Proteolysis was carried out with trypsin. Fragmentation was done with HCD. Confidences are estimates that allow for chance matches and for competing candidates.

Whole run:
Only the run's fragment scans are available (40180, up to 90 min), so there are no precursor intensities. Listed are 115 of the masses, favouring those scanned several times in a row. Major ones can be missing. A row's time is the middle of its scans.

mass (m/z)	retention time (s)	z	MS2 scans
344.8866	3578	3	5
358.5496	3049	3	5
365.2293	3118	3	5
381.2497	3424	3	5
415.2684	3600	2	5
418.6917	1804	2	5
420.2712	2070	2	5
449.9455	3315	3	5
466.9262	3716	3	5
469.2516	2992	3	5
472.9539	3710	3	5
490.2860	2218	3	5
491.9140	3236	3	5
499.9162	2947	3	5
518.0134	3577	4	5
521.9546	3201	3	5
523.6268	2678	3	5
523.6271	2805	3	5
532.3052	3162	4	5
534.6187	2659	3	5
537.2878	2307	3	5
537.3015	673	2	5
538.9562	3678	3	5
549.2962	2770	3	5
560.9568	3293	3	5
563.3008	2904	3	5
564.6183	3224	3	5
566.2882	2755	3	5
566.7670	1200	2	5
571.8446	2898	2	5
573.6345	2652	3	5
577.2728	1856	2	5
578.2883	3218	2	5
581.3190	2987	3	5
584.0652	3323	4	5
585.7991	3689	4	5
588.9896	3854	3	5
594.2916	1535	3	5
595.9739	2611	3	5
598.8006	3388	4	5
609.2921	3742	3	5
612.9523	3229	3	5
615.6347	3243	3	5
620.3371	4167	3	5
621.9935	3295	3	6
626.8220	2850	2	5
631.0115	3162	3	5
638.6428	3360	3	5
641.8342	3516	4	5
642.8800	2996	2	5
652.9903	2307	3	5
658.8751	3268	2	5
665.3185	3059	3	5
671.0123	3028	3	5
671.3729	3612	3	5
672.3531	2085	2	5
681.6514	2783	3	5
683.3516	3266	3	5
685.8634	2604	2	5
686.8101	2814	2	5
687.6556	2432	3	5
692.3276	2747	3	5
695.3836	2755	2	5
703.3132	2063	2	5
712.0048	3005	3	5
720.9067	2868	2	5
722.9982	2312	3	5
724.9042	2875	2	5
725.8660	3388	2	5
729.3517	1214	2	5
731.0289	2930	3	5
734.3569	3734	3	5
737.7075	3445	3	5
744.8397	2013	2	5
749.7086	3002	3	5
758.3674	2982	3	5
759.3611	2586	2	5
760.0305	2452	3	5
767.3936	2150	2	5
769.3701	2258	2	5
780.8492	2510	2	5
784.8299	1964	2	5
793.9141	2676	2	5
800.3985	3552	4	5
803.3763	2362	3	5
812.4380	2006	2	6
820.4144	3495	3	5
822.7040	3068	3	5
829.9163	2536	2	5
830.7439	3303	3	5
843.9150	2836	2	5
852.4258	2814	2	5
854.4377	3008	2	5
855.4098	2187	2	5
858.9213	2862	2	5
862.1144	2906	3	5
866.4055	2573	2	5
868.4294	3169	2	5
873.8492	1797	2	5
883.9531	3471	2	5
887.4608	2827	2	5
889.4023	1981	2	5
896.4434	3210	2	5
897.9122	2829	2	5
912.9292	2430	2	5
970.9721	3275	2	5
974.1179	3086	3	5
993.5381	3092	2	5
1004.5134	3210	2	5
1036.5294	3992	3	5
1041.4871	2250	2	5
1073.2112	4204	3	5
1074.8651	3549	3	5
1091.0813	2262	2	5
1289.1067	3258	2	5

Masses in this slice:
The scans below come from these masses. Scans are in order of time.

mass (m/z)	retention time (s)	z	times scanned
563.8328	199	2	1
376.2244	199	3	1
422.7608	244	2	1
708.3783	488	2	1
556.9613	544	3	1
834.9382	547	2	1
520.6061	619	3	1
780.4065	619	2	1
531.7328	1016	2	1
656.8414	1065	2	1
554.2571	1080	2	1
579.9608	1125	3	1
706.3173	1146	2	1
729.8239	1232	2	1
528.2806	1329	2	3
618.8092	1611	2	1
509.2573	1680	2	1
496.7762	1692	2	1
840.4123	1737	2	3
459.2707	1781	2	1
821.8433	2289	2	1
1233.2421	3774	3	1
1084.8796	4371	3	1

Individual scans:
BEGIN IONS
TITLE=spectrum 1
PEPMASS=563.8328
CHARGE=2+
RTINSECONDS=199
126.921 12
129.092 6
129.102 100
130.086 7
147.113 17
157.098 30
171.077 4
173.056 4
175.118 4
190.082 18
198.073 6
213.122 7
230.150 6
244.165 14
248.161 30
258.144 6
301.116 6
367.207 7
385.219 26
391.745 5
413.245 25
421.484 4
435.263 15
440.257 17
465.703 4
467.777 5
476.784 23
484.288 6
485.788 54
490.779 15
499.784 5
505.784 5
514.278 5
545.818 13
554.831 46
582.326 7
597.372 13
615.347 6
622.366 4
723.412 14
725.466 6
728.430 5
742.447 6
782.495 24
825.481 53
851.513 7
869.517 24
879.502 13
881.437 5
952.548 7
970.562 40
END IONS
Explained peaks:
| m/z | ion |
|---|---|
| 147.113 | y(1) +K |
| 248.161 | y(2) +T |
| 385.219 | y(3) +H |
| 484.288 | y(4) +V |
| 597.372 | y(5) +L |
| 725.466 | y(6) +K |
| 782.495 | y(7) +G |
| 391.745 | y(7)^2 |
| 869.517 | y(8) +S |
| 435.263 | y(8)^2 |
| 970.562 | y(9) +T |
| 485.788 | y(9)^2 |
| 157.098 | b(2) +GV |
| 258.144 | b(3) +T |
| 742.447 | b(8) |
| 879.502 | b(9) +H |
| 440.257 | b(9)^2 |
| 490.779 | b(10)^2 +T |
| 130.086 | y(1)-NH3 |
| 367.207 | y(3)-H2O |
| 851.513 | y(8)-H2O |
| 952.548 | y(9)-H2O |
| 476.784 | y(9)-H2O^2 |
| 129.102 | a(2) |
| 230.150 | a(3) |
| 554.831 | precursor-H2O^2 |
Likeliest peptide: GVTSGKLVHTK (prob. 99%)

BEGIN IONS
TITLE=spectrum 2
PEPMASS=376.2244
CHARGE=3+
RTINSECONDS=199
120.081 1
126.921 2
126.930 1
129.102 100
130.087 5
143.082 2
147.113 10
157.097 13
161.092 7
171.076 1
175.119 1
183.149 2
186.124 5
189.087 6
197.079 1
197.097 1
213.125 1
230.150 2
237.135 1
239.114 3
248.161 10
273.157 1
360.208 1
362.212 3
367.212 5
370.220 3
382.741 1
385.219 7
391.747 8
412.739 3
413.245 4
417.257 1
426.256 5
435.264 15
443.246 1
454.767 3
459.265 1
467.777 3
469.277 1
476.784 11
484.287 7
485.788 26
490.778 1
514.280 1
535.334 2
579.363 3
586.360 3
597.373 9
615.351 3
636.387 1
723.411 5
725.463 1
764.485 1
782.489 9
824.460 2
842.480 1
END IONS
Same neutral mass as scan 1, at another charge and at about the same time. Shared peaks include that scan's y(3), y(4), y(5), y(6), y(7), y(7)^2, y(8)^2 and y(9)^2.
Explained peaks:
| m/z | ion |
|---|---|
| 147.113 | y(1) +K |
| 248.161 | y(2) +T |
| 385.219 | y(3) +H |
| 484.287 | y(4) +V |
| 597.373 | y(5) +L |
| 725.463 | y(6) +K |
| 782.489 | y(7) +G |
| 391.747 | y(7)^2 |
| 435.264 | y(8)^2 +S |
| 485.788 | y(9)^2 +T |
| 157.097 | b(2) +GV |
| 490.778 | b(10)^2 |
| 130.087 | y(1)-NH3 |
| 367.212 | y(3)-H2O |
| 579.363 | y(5)-H2O |
| 764.485 | y(7)-H2O |
| 382.741 | y(7)-H2O^2 |
| 426.256 | y(8)-H2O^2 |
| 476.784 | y(9)-H2O^2 |
| 129.102 | a(2) |
| 230.150 | a(3) |
| 370.220 | precursor-H2O^3 |
| 161.092 | int TS-CO |
| 171.076 | int TS-H2O |
| 186.124 | int GK |
| 189.087 | int TS |
| 237.135 | int VH |
| 239.114 | int HT |
| 273.157 | int SGK |
Likeliest peptide: GVTSGKLVHTK (prob. 99%)

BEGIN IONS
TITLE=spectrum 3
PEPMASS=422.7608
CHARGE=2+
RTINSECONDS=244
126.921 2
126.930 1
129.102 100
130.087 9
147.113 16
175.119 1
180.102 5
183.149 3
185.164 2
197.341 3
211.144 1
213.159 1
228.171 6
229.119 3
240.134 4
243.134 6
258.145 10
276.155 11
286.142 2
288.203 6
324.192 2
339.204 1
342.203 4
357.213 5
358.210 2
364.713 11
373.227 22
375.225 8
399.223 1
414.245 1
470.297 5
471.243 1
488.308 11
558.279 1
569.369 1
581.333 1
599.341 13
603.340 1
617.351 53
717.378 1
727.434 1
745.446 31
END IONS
Explained peaks:
| m/z | ion |
|---|---|
| 147.113 | y(1) +K |
| 276.155 | y(2) +E |
| 375.225 | y(3) +V |
| 488.308 | y(4) +L |
| 617.351 | y(5) +E |
| 745.446 | y(6) +K |
| 373.227 | y(6)^2 |
| 228.171 | b(2) +VK |
| 357.213 | b(3) +E |
| 470.297 | b(4) +L |
| 569.369 | b(5) +V |
| 129.102 | y(1)-H2O |
| 130.087 | y(1)-NH3 |
| 258.145 | y(2)-H2O |
| 599.341 | y(5)-H2O |
| 727.434 | y(6)-H2O |
| 364.713 | y(6)-NH3^2 |
| 211.144 | b(2)-NH3 |
| 339.204 | b(3)-H2O |
| 414.245 | precursor-NH3^2 |
| 185.164 | int LV-CO |
| 213.159 | int LV |
| 229.119 | int VE |
| 243.134 | int EL |
| 324.192 | int ELV-H2O |
| 342.203 | int ELV |
| 471.243 | int ELVE |
Likeliest peptide: VKELVEK (prob. 95%)

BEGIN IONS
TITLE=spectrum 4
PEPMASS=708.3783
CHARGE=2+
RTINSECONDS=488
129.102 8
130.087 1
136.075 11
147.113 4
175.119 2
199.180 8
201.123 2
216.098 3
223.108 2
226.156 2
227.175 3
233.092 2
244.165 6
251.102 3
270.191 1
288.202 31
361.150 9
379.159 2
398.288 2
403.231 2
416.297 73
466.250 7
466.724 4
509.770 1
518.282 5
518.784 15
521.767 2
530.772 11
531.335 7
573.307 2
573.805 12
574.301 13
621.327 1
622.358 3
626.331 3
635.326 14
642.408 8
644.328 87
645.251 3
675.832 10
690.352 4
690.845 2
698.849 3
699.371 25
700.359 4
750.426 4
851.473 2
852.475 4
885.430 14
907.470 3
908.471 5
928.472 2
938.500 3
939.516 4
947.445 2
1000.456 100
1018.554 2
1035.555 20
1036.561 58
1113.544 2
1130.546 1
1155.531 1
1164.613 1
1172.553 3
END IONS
Explained peaks:
| m/z | ion |
|---|---|
| 147.113 | y(1) +K |
| 416.297 | y(3) +LR |
| 466.250 | y(7)^2 |
| 530.772 | y(8)^2 +E |
| 227.175 | b(2) +II |
| 885.430 | b(7) |
| 1000.456 | b(8) +D |
| 1113.544 | b(9) +L |
| 635.326 | b(10)^2 +R |
| 129.102 | y(1)-H2O |
| 130.087 | y(1)-NH3 |
| 398.288 | y(3)-H2O |
| 521.767 | y(8)-H2O^2 |
| 1172.553 | y(9)-NH3 |
| 199.180 | a(2) |
| 699.371 | precursor-H2O^2 |
| 270.191 | int LR |
Likeliest peptide: IIEEREDDLRK (prob. 99%)
Further peaks fit a co-eluting peptide: YSQPSTGAGVYRK/2 at m/z 707.36, with b(2) 251.102, b(3) 379.159, y(7) 750.426, y(8) 851.473, y(9) 938.500, y(10) 1035.555

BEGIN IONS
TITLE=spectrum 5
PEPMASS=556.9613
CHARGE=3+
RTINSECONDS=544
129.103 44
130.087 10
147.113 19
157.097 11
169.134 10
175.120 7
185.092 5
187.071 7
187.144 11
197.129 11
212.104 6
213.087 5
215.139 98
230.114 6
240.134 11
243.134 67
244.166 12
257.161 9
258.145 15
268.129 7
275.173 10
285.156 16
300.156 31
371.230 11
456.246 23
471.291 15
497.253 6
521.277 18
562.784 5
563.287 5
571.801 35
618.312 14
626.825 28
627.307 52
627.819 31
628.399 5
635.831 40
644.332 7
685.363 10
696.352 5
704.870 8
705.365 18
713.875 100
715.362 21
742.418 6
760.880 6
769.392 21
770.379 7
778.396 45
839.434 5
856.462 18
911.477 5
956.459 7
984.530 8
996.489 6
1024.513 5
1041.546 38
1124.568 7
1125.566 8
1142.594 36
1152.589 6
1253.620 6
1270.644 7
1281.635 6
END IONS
Explained peaks:
| m/z | ion |
|---|---|
| 147.113 | y(1) +K |
| 275.173 | y(2) +Q |
| 471.291 | y(4) +PV |
| 742.418 | y(6) +DR |
| 856.462 | y(7) +N |
| 984.530 | y(8) +Q |
| 1041.546 | y(9) +G |
| 521.277 | y(9)^2 |
| 1142.594 | y(10) +T |
| 571.801 | y(10)^2 |
| 1270.644 | y(11) +Q |
| 635.831 | y(11)^2 |
| 713.875 | y(13)^2 +GV |
| 778.396 | y(14)^2 +E |
| 243.134 | b(2) +IE |
| 300.156 | b(3) +G |
| 129.103 | y(1)-H2O |
| 130.087 | y(1)-NH3 |
| 257.161 | y(2)-H2O |
| 258.145 | y(2)-NH3 |
| 839.434 | y(7)-NH3 |
| 1024.513 | y(9)-NH3 |
| 1125.566 | y(10)-NH3 |
| 563.287 | y(10)-NH3^2 |
| 1253.620 | y(11)-NH3 |
| 626.825 | y(11)-H2O^2 |
| 704.870 | y(13)-H2O^2 |
| 705.365 | y(13)-NH3^2 |
| 769.392 | y(14)-H2O^2 |
| 215.139 | a(2) |
| 157.097 | int GV |
| 169.134 | int PV-CO |
| 187.071 | int EG |
| 197.129 | int PV |
| 212.104 | int QT-H2O |
| 230.114 | int QT |
| 285.156 | int GVQ |
Likeliest peptide: IEGVQTGQNDRPVQK (prob. 99%)

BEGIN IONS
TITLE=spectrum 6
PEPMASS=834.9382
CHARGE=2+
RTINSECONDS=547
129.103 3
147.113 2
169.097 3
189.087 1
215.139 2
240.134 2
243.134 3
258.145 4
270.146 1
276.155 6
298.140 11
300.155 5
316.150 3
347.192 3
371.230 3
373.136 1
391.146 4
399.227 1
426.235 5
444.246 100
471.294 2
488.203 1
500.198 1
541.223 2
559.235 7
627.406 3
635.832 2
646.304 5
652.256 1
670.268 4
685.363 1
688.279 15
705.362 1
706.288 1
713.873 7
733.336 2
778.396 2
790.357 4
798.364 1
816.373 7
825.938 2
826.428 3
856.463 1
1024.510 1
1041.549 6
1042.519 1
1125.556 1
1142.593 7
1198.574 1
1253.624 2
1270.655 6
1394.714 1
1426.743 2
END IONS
Same neutral mass as scan 5, at another charge and at about the same time. Recurring here: that scan's y(4), y(7), y(9), y(10), y(11), y(11)^2, y(13)^2 and y(14)^2.
Explained peaks:
| m/z | ion |
|---|---|
| 147.113 | y(1) +K |
| 471.294 | y(4) +PVQ |
| 856.463 | y(7) +NDR |
| 1041.549 | y(9) +GQ |
| 1142.593 | y(10) +T |
| 1270.655 | y(11) +Q |
| 635.832 | y(11)^2 |
| 1426.743 | y(13) +GV |
| 713.873 | y(13)^2 |
| 778.396 | y(14)^2 +E |
| 243.134 | b(2) +IE |
| 300.155 | b(3) +G |
| 399.227 | b(4) +V |
| 685.363 | b(7) +QTG |
| 1198.574 | b(11) |
| 1394.714 | b(13) +PV |
| 129.103 | y(1)-H2O |
| 258.145 | y(2)-NH3 |
| 1024.510 | y(9)-NH3 |
| 1125.556 | y(10)-NH3 |
| 1253.624 | y(11)-NH3 |
| 705.362 | y(13)-NH3^2 |
| 215.139 | a(2) |
| 371.230 | a(4) |
| 825.938 | precursor-H2O^2 |
| 826.428 | precursor-NH3^2 |
Likeliest peptide: IEGVQTGQNDRPVQK (prob. 99%)

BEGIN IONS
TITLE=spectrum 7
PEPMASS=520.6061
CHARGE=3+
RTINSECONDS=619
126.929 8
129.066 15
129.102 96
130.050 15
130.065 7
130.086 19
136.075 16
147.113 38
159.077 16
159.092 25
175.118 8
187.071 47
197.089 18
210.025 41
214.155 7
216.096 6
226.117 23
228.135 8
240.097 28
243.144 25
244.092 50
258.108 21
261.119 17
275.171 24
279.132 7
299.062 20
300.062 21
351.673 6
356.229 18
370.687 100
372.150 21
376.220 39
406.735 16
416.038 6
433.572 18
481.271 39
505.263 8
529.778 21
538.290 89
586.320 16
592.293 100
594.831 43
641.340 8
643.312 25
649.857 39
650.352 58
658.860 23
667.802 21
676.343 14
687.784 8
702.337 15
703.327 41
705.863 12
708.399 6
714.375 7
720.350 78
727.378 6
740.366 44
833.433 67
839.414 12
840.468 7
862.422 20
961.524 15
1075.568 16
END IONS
Explained peaks:
| m/z | ion |
|---|---|
| 147.113 | y(1) +K |
| 275.171 | y(3) +GA |
| 376.220 | y(4) +T |
| 505.263 | y(5) +E |
| 592.293 | y(6) +S |
| 720.350 | y(7) +Q |
| 833.433 | y(8) +L |
| 961.524 | y(9) +K |
| 481.271 | y(9)^2 |
| 1075.568 | y(10) +N |
| 538.290 | y(10)^2 |
| 594.831 | y(11)^2 +I |
| 658.860 | y(12)^2 +Q |
| 244.092 | b(3) +GGE |
| 372.150 | b(4) +Q |
| 727.378 | b(7) +INK |
| 129.102 | y(1)-H2O |
| 130.086 | y(1)-NH3 |
| 702.337 | y(7)-H2O |
| 703.327 | y(7)-NH3 |
| 351.673 | y(7)-H2O^2 |
| 529.778 | y(10)-NH3^2 |
| 586.320 | y(11)-NH3^2 |
| 649.857 | y(12)-H2O^2 |
| 650.352 | y(12)-NH3^2 |
| 714.375 | y(13)-H2O^2 |
| 216.096 | a(3) |
| 129.066 | int GA |
| 159.077 | int TG |
| 187.071 | int GE |
| 228.135 | int IN |
| 240.097 | int EQ-H2O |
| 243.144 | int NK |
| 258.108 | int EQ |
| 356.229 | int INK |
Likeliest peptide: GGEQINKLQSETGAK (prob. 99%)

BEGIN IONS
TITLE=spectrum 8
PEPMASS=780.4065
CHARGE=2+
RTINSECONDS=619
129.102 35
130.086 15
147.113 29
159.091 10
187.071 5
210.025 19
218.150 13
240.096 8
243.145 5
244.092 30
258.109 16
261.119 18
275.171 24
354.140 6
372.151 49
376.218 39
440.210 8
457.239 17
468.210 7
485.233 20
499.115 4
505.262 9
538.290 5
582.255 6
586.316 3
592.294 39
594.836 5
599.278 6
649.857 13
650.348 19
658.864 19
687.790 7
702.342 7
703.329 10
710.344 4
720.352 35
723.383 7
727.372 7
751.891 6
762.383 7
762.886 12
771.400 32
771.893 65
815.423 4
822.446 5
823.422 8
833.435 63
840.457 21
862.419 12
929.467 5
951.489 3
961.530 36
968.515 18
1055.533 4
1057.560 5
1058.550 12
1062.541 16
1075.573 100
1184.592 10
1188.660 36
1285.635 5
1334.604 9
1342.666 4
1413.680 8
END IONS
Same neutral mass as scan 7, at another charge and at about the same time. Recurring here: scan 7's y(6), y(7), y(8), y(9), y(10), y(10)^2, y(11)^2 and y(12)^2.
Explained peaks:
| m/z | ion |
|---|---|
| 147.113 | y(1) +K |
| 218.150 | y(2) +A |
| 275.171 | y(3) +G |
| 376.218 | y(4) +T |
| 505.262 | y(5) +E |
| 592.294 | y(6) +S |
| 720.352 | y(7) +Q |
| 833.435 | y(8) +L |
| 961.530 | y(9) +K |
| 1075.573 | y(10) +N |
| 538.290 | y(10)^2 |
| 1188.660 | y(11) +I |
| 594.836 | y(11)^2 |
| 658.864 | y(12)^2 +Q |
| 723.383 | y(13)^2 +E |
| 751.891 | y(14)^2 +G |
| 244.092 | b(3) +GGE |
| 372.151 | b(4) +Q |
| 485.233 | b(5) +I |
| 599.278 | b(6) +N |
| 727.372 | b(7) +K |
| 840.457 | b(8) +L |
| 968.515 | b(9) +Q |
| 1184.592 | b(11) +SE |
| 1285.635 | b(12) +T |
| 1342.666 | b(13) +G |
| 129.102 | y(1)-H2O |
| 130.086 | y(1)-NH3 |
| 702.342 | y(7)-H2O |
| 703.329 | y(7)-NH3 |
| 815.423 | y(8)-H2O |
| 1057.560 | y(10)-H2O |
| 1058.550 | y(10)-NH3 |
| 586.316 | y(11)-NH3^2 |
| 649.857 | y(12)-H2O^2 |
| 650.348 | y(12)-NH3^2 |
| 354.140 | b(4)-H2O |
| 468.210 | b(5)-NH3 |
| 582.255 | b(6)-NH3 |
| 710.344 | b(7)-NH3 |
| 822.446 | b(8)-H2O |
| 823.422 | b(8)-NH3 |
| 951.489 | b(9)-NH3 |
| 457.239 | a(5) |
| 771.400 | precursor-H2O^2 |
| 771.893 | precursor-NH3^2 |
| 187.071 | int GE |
| 240.096 | int EQ-H2O |
| 243.145 | int NK |
| 258.109 | int EQ |
Likeliest peptide: GGEQINKLQSETGAK (prob. 99%)

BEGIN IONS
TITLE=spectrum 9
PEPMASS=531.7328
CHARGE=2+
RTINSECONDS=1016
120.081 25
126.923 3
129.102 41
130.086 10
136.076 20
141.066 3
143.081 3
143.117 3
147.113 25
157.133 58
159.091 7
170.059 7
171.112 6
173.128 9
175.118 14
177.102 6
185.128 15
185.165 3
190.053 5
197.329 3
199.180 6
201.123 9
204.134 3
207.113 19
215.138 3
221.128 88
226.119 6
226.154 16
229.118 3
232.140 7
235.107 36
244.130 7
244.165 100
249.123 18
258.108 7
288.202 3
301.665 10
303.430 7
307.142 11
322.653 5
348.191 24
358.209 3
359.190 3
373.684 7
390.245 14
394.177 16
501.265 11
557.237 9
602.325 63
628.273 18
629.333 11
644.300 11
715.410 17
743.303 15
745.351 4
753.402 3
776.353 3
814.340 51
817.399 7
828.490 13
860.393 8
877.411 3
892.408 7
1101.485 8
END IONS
Explained peaks:
| m/z | ion |
|---|---|
| 147.113 | y(1) +K |
| 307.142 | y(2) +C[+57.0215] |
| 394.177 | y(3) +S |
| 557.237 | y(4) +Y |
| 628.273 | y(5) +A |
| 743.303 | y(6) +D |
| 814.340 | y(7) +A |
| 249.123 | b(2) +TF |
| 129.102 | y(1)-H2O |
| 130.086 | y(1)-NH3 |
| 221.128 | a(2) |
| 258.108 | int ADA |
| 120.081 | immonium F |
| 136.076 | immonium Y |
Likeliest peptide: TFADAYSC[+57.0215]K (prob. 99%)

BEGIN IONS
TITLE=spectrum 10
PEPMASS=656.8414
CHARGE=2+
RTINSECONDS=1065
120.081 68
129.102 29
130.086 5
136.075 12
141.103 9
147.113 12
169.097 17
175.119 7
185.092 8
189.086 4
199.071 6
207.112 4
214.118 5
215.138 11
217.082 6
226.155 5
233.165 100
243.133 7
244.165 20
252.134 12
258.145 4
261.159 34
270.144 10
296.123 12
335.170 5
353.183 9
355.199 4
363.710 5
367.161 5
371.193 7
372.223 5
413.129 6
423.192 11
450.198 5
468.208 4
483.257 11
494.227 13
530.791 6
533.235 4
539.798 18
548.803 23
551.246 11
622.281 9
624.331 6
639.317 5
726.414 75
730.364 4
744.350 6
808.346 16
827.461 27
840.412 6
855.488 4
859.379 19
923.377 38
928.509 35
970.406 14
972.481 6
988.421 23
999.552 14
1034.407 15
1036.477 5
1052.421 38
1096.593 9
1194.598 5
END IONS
Explained peaks:
| m/z | ion |
|---|---|
| 147.113 | y(1) +K |
| 244.165 | y(2) +P |
| 372.223 | y(3) +Q |
| 726.414 | y(7) |
| 363.710 | y(7)^2 |
| 827.461 | y(8) +T |
| 928.509 | y(9) +T |
| 999.552 | y(10) +A |
| 1096.593 | y(11) +P |
| 548.803 | y(11)^2 |
| 217.082 | b(2) +ES |
| 129.102 | y(1)-H2O |
| 130.086 | y(1)-NH3 |
| 226.155 | y(2)-H2O |
| 355.199 | y(3)-NH3 |
| 539.798 | y(11)-H2O^2 |
| 199.071 | b(2)-H2O |
| 296.123 | b(3)-H2O |
| 367.161 | b(4)-H2O |
| 468.208 | b(5)-H2O |
| 189.086 | a(2) |
| 252.134 | int PAT-H2O |
| 258.145 | int SGL |
| 270.144 | int PAT |
| 371.193 | int PATT |
| 483.257 | int PSGLQ |
Likeliest peptide: ESPATTPSGLQPK (prob. 99%)

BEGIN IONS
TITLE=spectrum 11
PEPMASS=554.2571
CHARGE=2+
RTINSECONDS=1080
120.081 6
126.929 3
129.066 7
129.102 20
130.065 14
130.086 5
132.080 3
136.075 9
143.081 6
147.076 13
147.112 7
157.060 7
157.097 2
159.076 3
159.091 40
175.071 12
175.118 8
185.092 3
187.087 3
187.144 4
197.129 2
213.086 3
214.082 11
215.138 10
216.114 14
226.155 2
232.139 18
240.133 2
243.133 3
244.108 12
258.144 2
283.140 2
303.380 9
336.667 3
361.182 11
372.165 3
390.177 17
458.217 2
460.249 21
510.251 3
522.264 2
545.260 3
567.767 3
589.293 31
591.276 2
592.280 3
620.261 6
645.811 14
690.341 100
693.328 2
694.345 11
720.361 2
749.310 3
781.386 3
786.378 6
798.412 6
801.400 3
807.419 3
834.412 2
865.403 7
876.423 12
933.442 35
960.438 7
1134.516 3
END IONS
Explained peaks:
| m/z | ion |
|---|---|
| 175.118 | y(1) +R |
| 232.139 | y(2) +G |
| 361.182 | y(3) +E |
| 460.249 | y(4) +V |
| 589.293 | y(5) +E |
| 690.341 | y(6) +T |
| 876.423 | y(7) +W |
| 933.442 | y(8) +G |
| 175.071 | b(2) +SS |
| 336.667 | y(6)-H2O^2 |
| 458.217 | y(8)-H2O^2 |
| 157.060 | b(2)-H2O |
| 214.082 | b(3)-H2O |
| 147.076 | a(2) |
| 216.114 | int GW-CO |
| 244.108 | int GW |
| 159.091 | immonium W |
Likeliest peptide: SSGWTEVEGR (prob. 99%)

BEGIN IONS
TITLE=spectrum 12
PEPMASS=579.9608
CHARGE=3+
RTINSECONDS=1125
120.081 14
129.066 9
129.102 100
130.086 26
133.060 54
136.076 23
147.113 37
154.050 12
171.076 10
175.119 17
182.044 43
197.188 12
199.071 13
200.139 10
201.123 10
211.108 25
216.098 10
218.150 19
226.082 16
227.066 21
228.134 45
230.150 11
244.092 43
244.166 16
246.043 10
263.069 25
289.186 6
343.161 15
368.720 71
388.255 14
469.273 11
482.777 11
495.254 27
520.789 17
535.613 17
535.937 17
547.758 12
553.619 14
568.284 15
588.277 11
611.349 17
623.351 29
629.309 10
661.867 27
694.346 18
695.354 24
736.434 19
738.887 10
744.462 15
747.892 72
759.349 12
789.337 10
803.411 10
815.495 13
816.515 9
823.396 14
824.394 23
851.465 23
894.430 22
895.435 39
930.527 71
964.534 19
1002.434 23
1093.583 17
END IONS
Explained peaks:
| m/z | ion |
|---|---|
| 147.113 | y(1) +K |
| 218.150 | y(2) +A |
| 495.254 | y(4) +NY |
| 623.351 | y(5) +K |
| 736.434 | y(6) +I |
| 368.720 | y(6)^2 |
| 851.465 | y(7) +D |
| 964.534 | y(8) +I |
| 482.777 | y(8)^2 |
| 1093.583 | y(9) +E |
| 611.349 | y(10)^2 +K |
| 661.867 | y(11)^2 +T |
| 747.892 | y(13)^2 +GD |
| 244.092 | b(2) +DQ |
| 1002.434 | b(9) |
| 129.102 | y(1)-H2O |
| 130.086 | y(1)-NH3 |
| 200.139 | y(2)-H2O |
| 201.123 | y(2)-NH3 |
| 738.887 | y(13)-H2O^2 |
| 803.411 | y(14)-NH3^2 |
| 226.082 | b(2)-H2O |
| 227.066 | b(2)-NH3 |
| 216.098 | a(2) |
| 230.150 | int TK |
| 136.076 | immonium Y |
Likeliest peptide: DQGDTKEIDIKNYAK (prob. 99%)
Further peaks fit a co-eluting peptide: VQDAGTVVVAAK/2 at m/z 579.33, with b(2) 228.134, y(3) 289.186, b(3) 343.161, y(4) 388.255, y(8) 744.462, y(9) 815.495, y(10) 930.527

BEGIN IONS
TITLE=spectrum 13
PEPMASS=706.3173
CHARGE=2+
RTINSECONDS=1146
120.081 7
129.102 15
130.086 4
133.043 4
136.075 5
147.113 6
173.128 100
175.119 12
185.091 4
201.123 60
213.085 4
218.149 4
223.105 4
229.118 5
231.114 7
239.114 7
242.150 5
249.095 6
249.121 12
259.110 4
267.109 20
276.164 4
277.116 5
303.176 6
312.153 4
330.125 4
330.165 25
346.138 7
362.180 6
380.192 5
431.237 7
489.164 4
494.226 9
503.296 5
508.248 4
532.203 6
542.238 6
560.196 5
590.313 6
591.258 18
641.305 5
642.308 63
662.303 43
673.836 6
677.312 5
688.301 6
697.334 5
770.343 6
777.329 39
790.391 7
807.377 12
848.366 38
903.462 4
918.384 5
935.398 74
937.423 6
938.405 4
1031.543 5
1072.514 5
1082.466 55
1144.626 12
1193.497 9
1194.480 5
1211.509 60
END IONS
Explained peaks:
| m/z | ion |
|---|---|
| 175.119 | y(1) +R |
| 303.176 | y(2) +Q |
| 431.237 | y(3) +Q |
| 662.303 | y(5) +AC[+57.0215] |
| 777.329 | y(6) +D |
| 848.366 | y(7) +A |
| 935.398 | y(8) +S |
| 1082.466 | y(9) +F |
| 1211.509 | y(10) +E |
| 201.123 | b(2) +TV |
| 330.165 | b(3) +E |
| 1193.497 | y(10)-H2O |
| 1194.480 | y(10)-NH3 |
| 312.153 | b(3)-H2O |
| 173.128 | a(2) |
| 229.118 | int VE |
| 249.121 | int EF-CO |
| 277.116 | int EF |
| 120.081 | immonium F |
| 133.043 | immonium C(cam) |
Likeliest peptide: TVEFSADAC[+57.0215]QQR (prob. 99%)
Further peaks fit a co-eluting peptide: HEFQVEM[+15.9949]TC[+57.0215]EGC[+57.0215]SGAVTR/3 at m/z 705.30, with b(2) 267.109, y(2) 276.164, y(5) 503.296, b(4) 542.238, b(5) 641.305, b(6) 770.343, y(8) 807.377

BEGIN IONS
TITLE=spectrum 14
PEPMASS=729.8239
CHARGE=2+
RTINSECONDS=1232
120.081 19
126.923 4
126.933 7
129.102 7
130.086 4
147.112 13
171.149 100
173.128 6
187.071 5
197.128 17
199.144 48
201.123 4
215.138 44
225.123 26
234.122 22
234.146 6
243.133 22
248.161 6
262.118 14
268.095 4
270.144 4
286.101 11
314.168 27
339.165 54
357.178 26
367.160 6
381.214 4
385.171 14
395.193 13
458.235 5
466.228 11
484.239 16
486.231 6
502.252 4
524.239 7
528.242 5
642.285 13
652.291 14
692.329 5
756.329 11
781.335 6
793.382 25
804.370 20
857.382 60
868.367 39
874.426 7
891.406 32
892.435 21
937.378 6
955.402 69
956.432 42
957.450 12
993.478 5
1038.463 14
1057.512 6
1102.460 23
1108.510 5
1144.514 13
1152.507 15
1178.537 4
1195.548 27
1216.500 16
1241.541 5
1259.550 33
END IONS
Explained peaks:
| m/z | ion |
|---|---|
| 147.112 | y(1) +K |
| 248.161 | y(2) +T |
| 395.193 | y(3) +M[+15.9949] |
| 524.239 | y(4) +E |
| 652.291 | y(5) +Q |
| 781.335 | y(6) +E |
| 868.367 | y(7) +S |
| 955.402 | y(8) +S |
| 1102.460 | y(9) +F |
| 1216.500 | y(10) +N |
| 243.133 | b(2) +EL |
| 357.178 | b(3) +N |
| 129.102 | y(1)-H2O |
| 130.086 | y(1)-NH3 |
| 804.370 | y(7)-CH4SO |
| 891.406 | y(8)-CH4SO |
| 937.378 | y(8)-H2O |
| 1038.463 | y(9)-CH4SO |
| 1152.507 | y(10)-CH4SO |
| 225.123 | b(2)-H2O |
| 339.165 | b(3)-H2O |
| 486.231 | b(4)-H2O |
| 215.138 | a(2) |
| 120.081 | immonium F |
Likeliest peptide: ELNFSSEQEM[+15.9949]TK (prob. 99%)
Further peaks fit a co-eluting peptide: VVDSTVTNNM[+15.9949]FSK/2 at m/z 729.35, with b(2) 199.144, y(2) 234.146, b(3) 314.168, y(3) 381.214, b(5) 502.252, y(5) 642.285, y(6) 756.329, y(7) 857.382, y(11) 1259.550

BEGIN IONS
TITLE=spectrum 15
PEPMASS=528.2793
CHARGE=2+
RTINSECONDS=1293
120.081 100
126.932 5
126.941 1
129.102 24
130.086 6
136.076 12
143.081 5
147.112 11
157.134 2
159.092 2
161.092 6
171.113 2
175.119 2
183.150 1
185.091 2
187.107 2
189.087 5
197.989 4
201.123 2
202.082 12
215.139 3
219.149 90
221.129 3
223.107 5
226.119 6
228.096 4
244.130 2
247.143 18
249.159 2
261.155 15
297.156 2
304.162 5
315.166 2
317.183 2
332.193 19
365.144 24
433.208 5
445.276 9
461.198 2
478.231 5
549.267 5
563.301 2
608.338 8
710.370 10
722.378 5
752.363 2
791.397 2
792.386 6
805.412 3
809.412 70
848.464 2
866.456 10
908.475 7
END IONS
Explained peaks:
| m/z | ion |
|---|---|
| 147.112 | y(1) +K |
| 261.155 | y(2) +N |
| 332.193 | y(3) +A |
| 445.276 | y(4) +I |
| 608.338 | y(5) +Y |
| 722.378 | y(6) +N |
| 809.412 | y(7) +S |
| 908.475 | y(8) +V |
| 247.143 | b(2) +FV |
| 129.102 | y(1)-H2O |
| 130.086 | y(1)-NH3 |
| 244.130 | y(2)-NH3 |
| 315.166 | y(3)-NH3 |
| 791.397 | y(7)-H2O |
| 792.386 | y(7)-NH3 |
| 219.149 | a(2) |
| 187.107 | int VS |
| 202.082 | int SN |
| 365.144 | int SNY |
| 478.231 | int SNYI |
| 120.081 | immonium F |
| 136.076 | immonium Y |
Likeliest peptide: FVSNYIANK (prob. 99%)

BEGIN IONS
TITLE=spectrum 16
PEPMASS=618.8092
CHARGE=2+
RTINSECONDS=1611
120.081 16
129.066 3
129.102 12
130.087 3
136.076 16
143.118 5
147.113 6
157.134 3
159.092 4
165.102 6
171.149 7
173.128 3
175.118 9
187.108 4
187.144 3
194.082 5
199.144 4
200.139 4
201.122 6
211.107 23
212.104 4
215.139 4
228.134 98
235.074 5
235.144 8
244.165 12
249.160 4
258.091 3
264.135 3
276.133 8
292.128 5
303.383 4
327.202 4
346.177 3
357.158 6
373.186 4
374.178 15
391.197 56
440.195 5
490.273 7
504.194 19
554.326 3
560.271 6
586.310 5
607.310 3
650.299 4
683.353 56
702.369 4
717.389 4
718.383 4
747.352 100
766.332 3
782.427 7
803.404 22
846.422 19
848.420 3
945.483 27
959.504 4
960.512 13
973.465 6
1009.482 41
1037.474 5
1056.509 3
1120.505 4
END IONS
Explained peaks:
| m/z | ion |
|---|---|
| 147.113 | y(1) +K |
| 244.165 | y(2) +P |
| 650.299 | y(5) +C[+57.0215]VM[+15.9949] |
| 374.178 | y(6)^2 +P |
| 1009.482 | y(8) +YV |
| 228.134 | b(2) +VQ |
| 391.197 | b(3) +Y |
| 490.273 | b(4) +V |
| 747.352 | b(6) +PC[+57.0215] |
| 846.422 | b(7) +V |
| 129.102 | y(1)-H2O |
| 130.087 | y(1)-NH3 |
| 327.202 | y(3)-CH4SO |
| 683.353 | y(6)-CH4SO |
| 782.427 | y(7)-CH4SO |
| 945.483 | y(8)-CH4SO |
| 1120.505 | y(9)-NH3 |
| 211.107 | b(2)-NH3 |
| 373.186 | b(3)-H2O |
| 200.139 | a(2) |
| 258.091 | int PC[+57.0215] |
| 264.135 | int QY-CO |
| 292.128 | int QY |
| 357.158 | int VPC[+57.0215] |
| 504.194 | int PC[+57.0215]VM[+15.9949] |
| 136.076 | immonium Y |
Likeliest peptide: VQYVPC[+57.0215]VM[+15.9949]PK (prob. 99%)

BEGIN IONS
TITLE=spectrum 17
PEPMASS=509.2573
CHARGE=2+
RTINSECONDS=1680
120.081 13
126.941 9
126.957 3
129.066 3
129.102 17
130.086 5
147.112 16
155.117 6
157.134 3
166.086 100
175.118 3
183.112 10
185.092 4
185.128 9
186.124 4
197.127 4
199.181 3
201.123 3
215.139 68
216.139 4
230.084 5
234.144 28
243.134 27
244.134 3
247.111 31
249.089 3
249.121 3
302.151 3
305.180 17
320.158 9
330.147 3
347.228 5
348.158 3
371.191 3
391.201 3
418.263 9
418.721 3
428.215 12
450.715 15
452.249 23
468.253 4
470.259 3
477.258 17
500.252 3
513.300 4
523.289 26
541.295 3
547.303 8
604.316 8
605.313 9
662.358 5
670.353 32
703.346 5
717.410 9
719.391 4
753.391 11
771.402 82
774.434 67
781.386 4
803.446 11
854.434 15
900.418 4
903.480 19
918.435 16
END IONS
Explained peaks:
| m/z | ion |
|---|---|
| 147.112 | y(1) +K |
| 234.144 | y(2) +S |
| 305.180 | y(3) +A |
| 452.249 | y(4) +F |
| 523.289 | y(5) +A |
| 670.353 | y(6) +F |
| 771.402 | y(7) +T |
| 918.435 | y(8) +M[+15.9949] |
| 247.111 | b(2) +VM[+15.9949] |
| 348.158 | b(3) +T |
| 129.102 | y(1)-H2O |
| 130.086 | y(1)-NH3 |
| 753.391 | y(7)-H2O |
| 854.434 | y(8)-CH4SO |
| 900.418 | y(8)-H2O |
| 450.715 | y(8)-H2O^2 |
| 183.112 | b(2)-CH4SO |
| 330.147 | b(3)-H2O |
| 477.258 | precursor-CH4SO^2 |
| 500.252 | precursor-H2O^2 |
| 302.151 | int TFA-H2O |
| 320.158 | int TFA |
| 120.081 | immonium F |
Likeliest peptide: VM[+15.9949]TFAFASK (prob. 99%)

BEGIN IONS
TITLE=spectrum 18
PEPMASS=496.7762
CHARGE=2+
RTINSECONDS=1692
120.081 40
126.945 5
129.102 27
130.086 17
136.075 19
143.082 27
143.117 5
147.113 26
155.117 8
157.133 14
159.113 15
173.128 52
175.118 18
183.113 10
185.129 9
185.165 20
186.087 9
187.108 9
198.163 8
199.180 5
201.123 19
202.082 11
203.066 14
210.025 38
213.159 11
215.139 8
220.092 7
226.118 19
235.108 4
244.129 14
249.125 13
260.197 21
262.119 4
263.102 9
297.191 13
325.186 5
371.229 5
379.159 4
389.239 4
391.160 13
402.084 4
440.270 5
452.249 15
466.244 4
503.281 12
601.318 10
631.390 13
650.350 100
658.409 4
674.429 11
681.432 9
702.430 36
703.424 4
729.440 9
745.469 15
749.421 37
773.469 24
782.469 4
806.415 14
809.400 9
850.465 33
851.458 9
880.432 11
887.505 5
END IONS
Explained peaks:
| m/z | ion |
|---|---|
| 147.113 | y(1) +K |
| 260.197 | y(2) +L |
| 389.239 | y(3) +E |
| 503.281 | y(4) +N |
| 650.350 | y(5) +F |
| 749.421 | y(6) +V |
| 850.465 | y(7) +T |
| 143.082 | b(2) +AA |
| 244.129 | b(3) +T |
| 129.102 | y(1)-H2O |
| 130.086 | y(1)-NH3 |
| 371.229 | y(3)-H2O |
| 452.249 | y(8)-H2O^2 |
| 226.118 | b(3)-H2O |
| 325.186 | b(4)-H2O |
| 391.160 | int FNE |
| 120.081 | immonium F |
Likeliest peptide: AATVFNELK (prob. 99%)

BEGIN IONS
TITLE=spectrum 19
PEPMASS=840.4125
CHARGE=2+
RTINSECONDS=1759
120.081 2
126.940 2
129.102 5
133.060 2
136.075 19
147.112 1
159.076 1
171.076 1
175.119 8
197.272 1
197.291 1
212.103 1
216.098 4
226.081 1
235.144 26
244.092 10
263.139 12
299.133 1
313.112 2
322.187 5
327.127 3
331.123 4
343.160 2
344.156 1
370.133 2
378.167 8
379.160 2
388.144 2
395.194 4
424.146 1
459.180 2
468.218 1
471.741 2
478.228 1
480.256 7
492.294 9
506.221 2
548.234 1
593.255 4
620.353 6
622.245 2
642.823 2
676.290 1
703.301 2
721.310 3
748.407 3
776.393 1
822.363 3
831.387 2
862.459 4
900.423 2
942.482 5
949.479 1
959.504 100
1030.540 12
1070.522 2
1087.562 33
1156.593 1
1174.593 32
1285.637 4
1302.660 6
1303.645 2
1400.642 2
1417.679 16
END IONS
Explained peaks:
| m/z | ion |
|---|---|
| 175.119 | y(1) +R |
| 322.187 | y(2) +F |
| 492.294 | y(4) +GL |
| 620.353 | y(5) +Q |
| 748.407 | y(6) +Q |
| 862.459 | y(7) +N |
| 959.504 | y(8) +P |
| 480.256 | y(8)^2 |
| 1030.540 | y(9) +A |
| 1087.562 | y(10) +G |
| 1174.593 | y(11) +S |
| 1302.660 | y(12) +Q |
| 1417.679 | y(13) +D |
| 263.139 | b(2) +YV |
| 378.167 | b(3) +D |
| 506.221 | b(4) +Q |
| 593.255 | b(5) +S |
| 721.310 | b(7) +GA |
| 942.482 | y(8)-NH3 |
| 471.741 | y(8)-NH3^2 |
| 1156.593 | y(11)-H2O |
| 1285.637 | y(12)-NH3 |
| 642.823 | y(12)-H2O^2 |
| 1400.642 | y(13)-NH3 |
| 703.301 | b(7)-H2O |
| 235.144 | a(2) |
| 478.228 | a(4) |
| 212.103 | int PN |
| 216.098 | int QS |
| 244.092 | int DQ |
| 313.112 | int DQS-H2O |
| 331.123 | int DQS |
| 343.160 | int VDQ |
| 344.156 | int QSGA |
| 388.144 | int DQSG |
| 468.218 | int PNQQ |
| 120.081 | immonium F |
| 136.075 | immonium Y |
Likeliest peptide: YVDQSGAPNQQGLFR (prob. 99%)

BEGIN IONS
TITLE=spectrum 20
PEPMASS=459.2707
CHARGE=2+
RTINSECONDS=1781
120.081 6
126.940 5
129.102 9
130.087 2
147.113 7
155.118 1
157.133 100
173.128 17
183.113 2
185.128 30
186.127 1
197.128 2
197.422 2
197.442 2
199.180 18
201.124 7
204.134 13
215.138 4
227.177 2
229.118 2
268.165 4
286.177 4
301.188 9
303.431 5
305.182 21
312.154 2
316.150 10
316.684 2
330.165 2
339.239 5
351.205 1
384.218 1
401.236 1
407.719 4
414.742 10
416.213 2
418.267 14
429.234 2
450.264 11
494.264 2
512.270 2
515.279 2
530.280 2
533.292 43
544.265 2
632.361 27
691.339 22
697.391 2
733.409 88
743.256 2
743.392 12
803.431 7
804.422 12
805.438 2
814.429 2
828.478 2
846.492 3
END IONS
Explained peaks:
| m/z | ion |
|---|---|
| 147.113 | y(1) +K |
| 204.134 | y(2) +G |
| 305.182 | y(3) +T |
| 418.267 | y(4) +L |
| 533.292 | y(5) +D |
| 632.361 | y(6) +V |
| 316.684 | y(6)^2 |
| 733.409 | y(7) +T |
| 846.492 | y(8) +L |
| 185.128 | b(2) +AL |
| 286.177 | b(3) +T |
| 129.102 | y(1)-H2O |
| 130.087 | y(1)-NH3 |
| 401.236 | y(4)-NH3 |
| 201.124 | y(4)-NH3^2 |
| 515.279 | y(5)-H2O |
| 828.478 | y(8)-H2O |
| 414.742 | y(8)-H2O^2 |
| 268.165 | b(3)-H2O |
| 157.133 | a(2) |
| 450.264 | precursor-H2O^2 |
| 197.128 | int LT-H2O |
| 215.138 | int LT |
| 229.118 | int DL |
| 312.154 | int DLT-H2O |
| 316.150 | int TVD |
| 330.165 | int DLT |
| 429.234 | int LTVD |
Likeliest peptide: ALTVDLTGK (prob. 99%)
Further peaks fit a co-eluting peptide: LLFQDGPK/2 at m/z 459.26, with b(2) 227.177, y(3) 301.188, y(4) 416.213, y(6) 691.339, y(7) 804.422

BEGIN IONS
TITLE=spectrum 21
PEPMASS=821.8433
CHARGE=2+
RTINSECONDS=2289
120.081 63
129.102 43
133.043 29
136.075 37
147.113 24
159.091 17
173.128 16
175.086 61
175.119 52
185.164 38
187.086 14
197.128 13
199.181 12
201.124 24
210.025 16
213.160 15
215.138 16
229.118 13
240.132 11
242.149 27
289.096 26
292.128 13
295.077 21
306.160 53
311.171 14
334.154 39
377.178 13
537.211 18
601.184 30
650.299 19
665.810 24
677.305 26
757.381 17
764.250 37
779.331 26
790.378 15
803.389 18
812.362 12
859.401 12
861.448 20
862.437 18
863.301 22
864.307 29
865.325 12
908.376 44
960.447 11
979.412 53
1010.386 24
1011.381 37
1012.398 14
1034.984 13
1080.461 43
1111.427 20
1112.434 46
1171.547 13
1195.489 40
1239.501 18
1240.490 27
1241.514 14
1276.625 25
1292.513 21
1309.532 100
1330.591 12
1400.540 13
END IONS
Explained peaks:
| m/z | ion |
|---|---|
| 175.119 | y(1) +R |
| 377.178 | y(3) +SD |
| 537.211 | y(4) +C[+57.0215] |
| 779.331 | y(6) +EL |
| 908.376 | y(7) +E |
| 979.412 | y(8) +A |
| 1080.461 | y(9) +T |
| 1195.489 | y(10) +D |
| 1309.532 | y(11) +N |
| 334.154 | b(2) +FW |
| 1292.513 | y(11)-NH3 |
| 306.160 | a(2) |
| 120.081 | immonium F |
| 133.043 | immonium C(cam) |
| 159.091 | immonium W |
Likeliest peptide: FWNDTAEELC[+57.0215]SDR (prob. 99%)

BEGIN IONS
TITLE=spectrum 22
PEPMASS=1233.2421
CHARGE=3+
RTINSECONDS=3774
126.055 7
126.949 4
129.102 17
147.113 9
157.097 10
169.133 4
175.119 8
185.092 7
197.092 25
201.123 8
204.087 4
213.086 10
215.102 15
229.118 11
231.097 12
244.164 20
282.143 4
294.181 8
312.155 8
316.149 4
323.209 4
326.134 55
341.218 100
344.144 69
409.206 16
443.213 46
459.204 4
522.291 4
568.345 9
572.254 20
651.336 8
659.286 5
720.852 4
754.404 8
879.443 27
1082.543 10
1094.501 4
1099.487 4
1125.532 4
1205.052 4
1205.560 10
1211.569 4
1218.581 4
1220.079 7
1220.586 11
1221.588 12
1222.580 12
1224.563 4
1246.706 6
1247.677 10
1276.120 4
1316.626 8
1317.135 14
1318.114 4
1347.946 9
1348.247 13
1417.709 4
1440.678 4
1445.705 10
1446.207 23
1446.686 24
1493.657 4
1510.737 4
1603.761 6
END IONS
Explained peaks: -
Likeliest peptide: none found

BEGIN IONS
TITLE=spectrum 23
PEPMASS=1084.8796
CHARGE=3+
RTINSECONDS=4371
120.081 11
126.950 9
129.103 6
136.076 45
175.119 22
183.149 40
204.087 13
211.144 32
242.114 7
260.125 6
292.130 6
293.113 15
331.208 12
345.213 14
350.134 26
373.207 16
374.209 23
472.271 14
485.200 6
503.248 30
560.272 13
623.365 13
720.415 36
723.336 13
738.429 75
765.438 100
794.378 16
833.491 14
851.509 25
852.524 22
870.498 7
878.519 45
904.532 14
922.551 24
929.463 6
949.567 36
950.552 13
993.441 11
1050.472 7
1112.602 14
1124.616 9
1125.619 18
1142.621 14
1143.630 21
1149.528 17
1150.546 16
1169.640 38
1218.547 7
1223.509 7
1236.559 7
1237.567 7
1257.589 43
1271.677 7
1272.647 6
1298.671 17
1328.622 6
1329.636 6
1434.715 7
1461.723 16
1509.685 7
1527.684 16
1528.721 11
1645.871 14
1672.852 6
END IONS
Explained peaks: -
Likeliest peptide: no reliable match

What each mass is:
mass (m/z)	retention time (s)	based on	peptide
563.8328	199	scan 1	GVTSGKLVHTK
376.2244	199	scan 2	GVTSGKLVHTK
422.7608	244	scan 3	VKELVEK
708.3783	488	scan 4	IIEEREDDLRK
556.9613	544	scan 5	IEGVQTGQNDRPVQK
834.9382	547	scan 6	IEGVQTGQNDRPVQK
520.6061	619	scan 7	GGEQINKLQSETGAK
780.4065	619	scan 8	GGEQINKLQSETGAK
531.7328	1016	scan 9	TFADAYSC[+57.0215]K
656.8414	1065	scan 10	ESPATTPSGLQPK
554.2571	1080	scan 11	SSGWTEVEGR
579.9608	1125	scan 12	DQGDTKEIDIKNYAK
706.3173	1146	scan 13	TVEFSADAC[+57.0215]QQR
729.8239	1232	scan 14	ELNFSSEQEM[+15.9949]TK
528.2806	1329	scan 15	FVSNYIANK
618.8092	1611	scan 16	VQYVPC[+57.0215]VM[+15.9949]PK
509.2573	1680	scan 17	VM[+15.9949]TFAFASK
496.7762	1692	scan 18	AATVFNELK
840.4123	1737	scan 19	YVDQSGAPNQQGLFR
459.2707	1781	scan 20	ALTVDLTGK
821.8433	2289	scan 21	FWNDTAEELC[+57.0215]SDR
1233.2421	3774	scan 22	no label
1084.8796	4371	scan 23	no label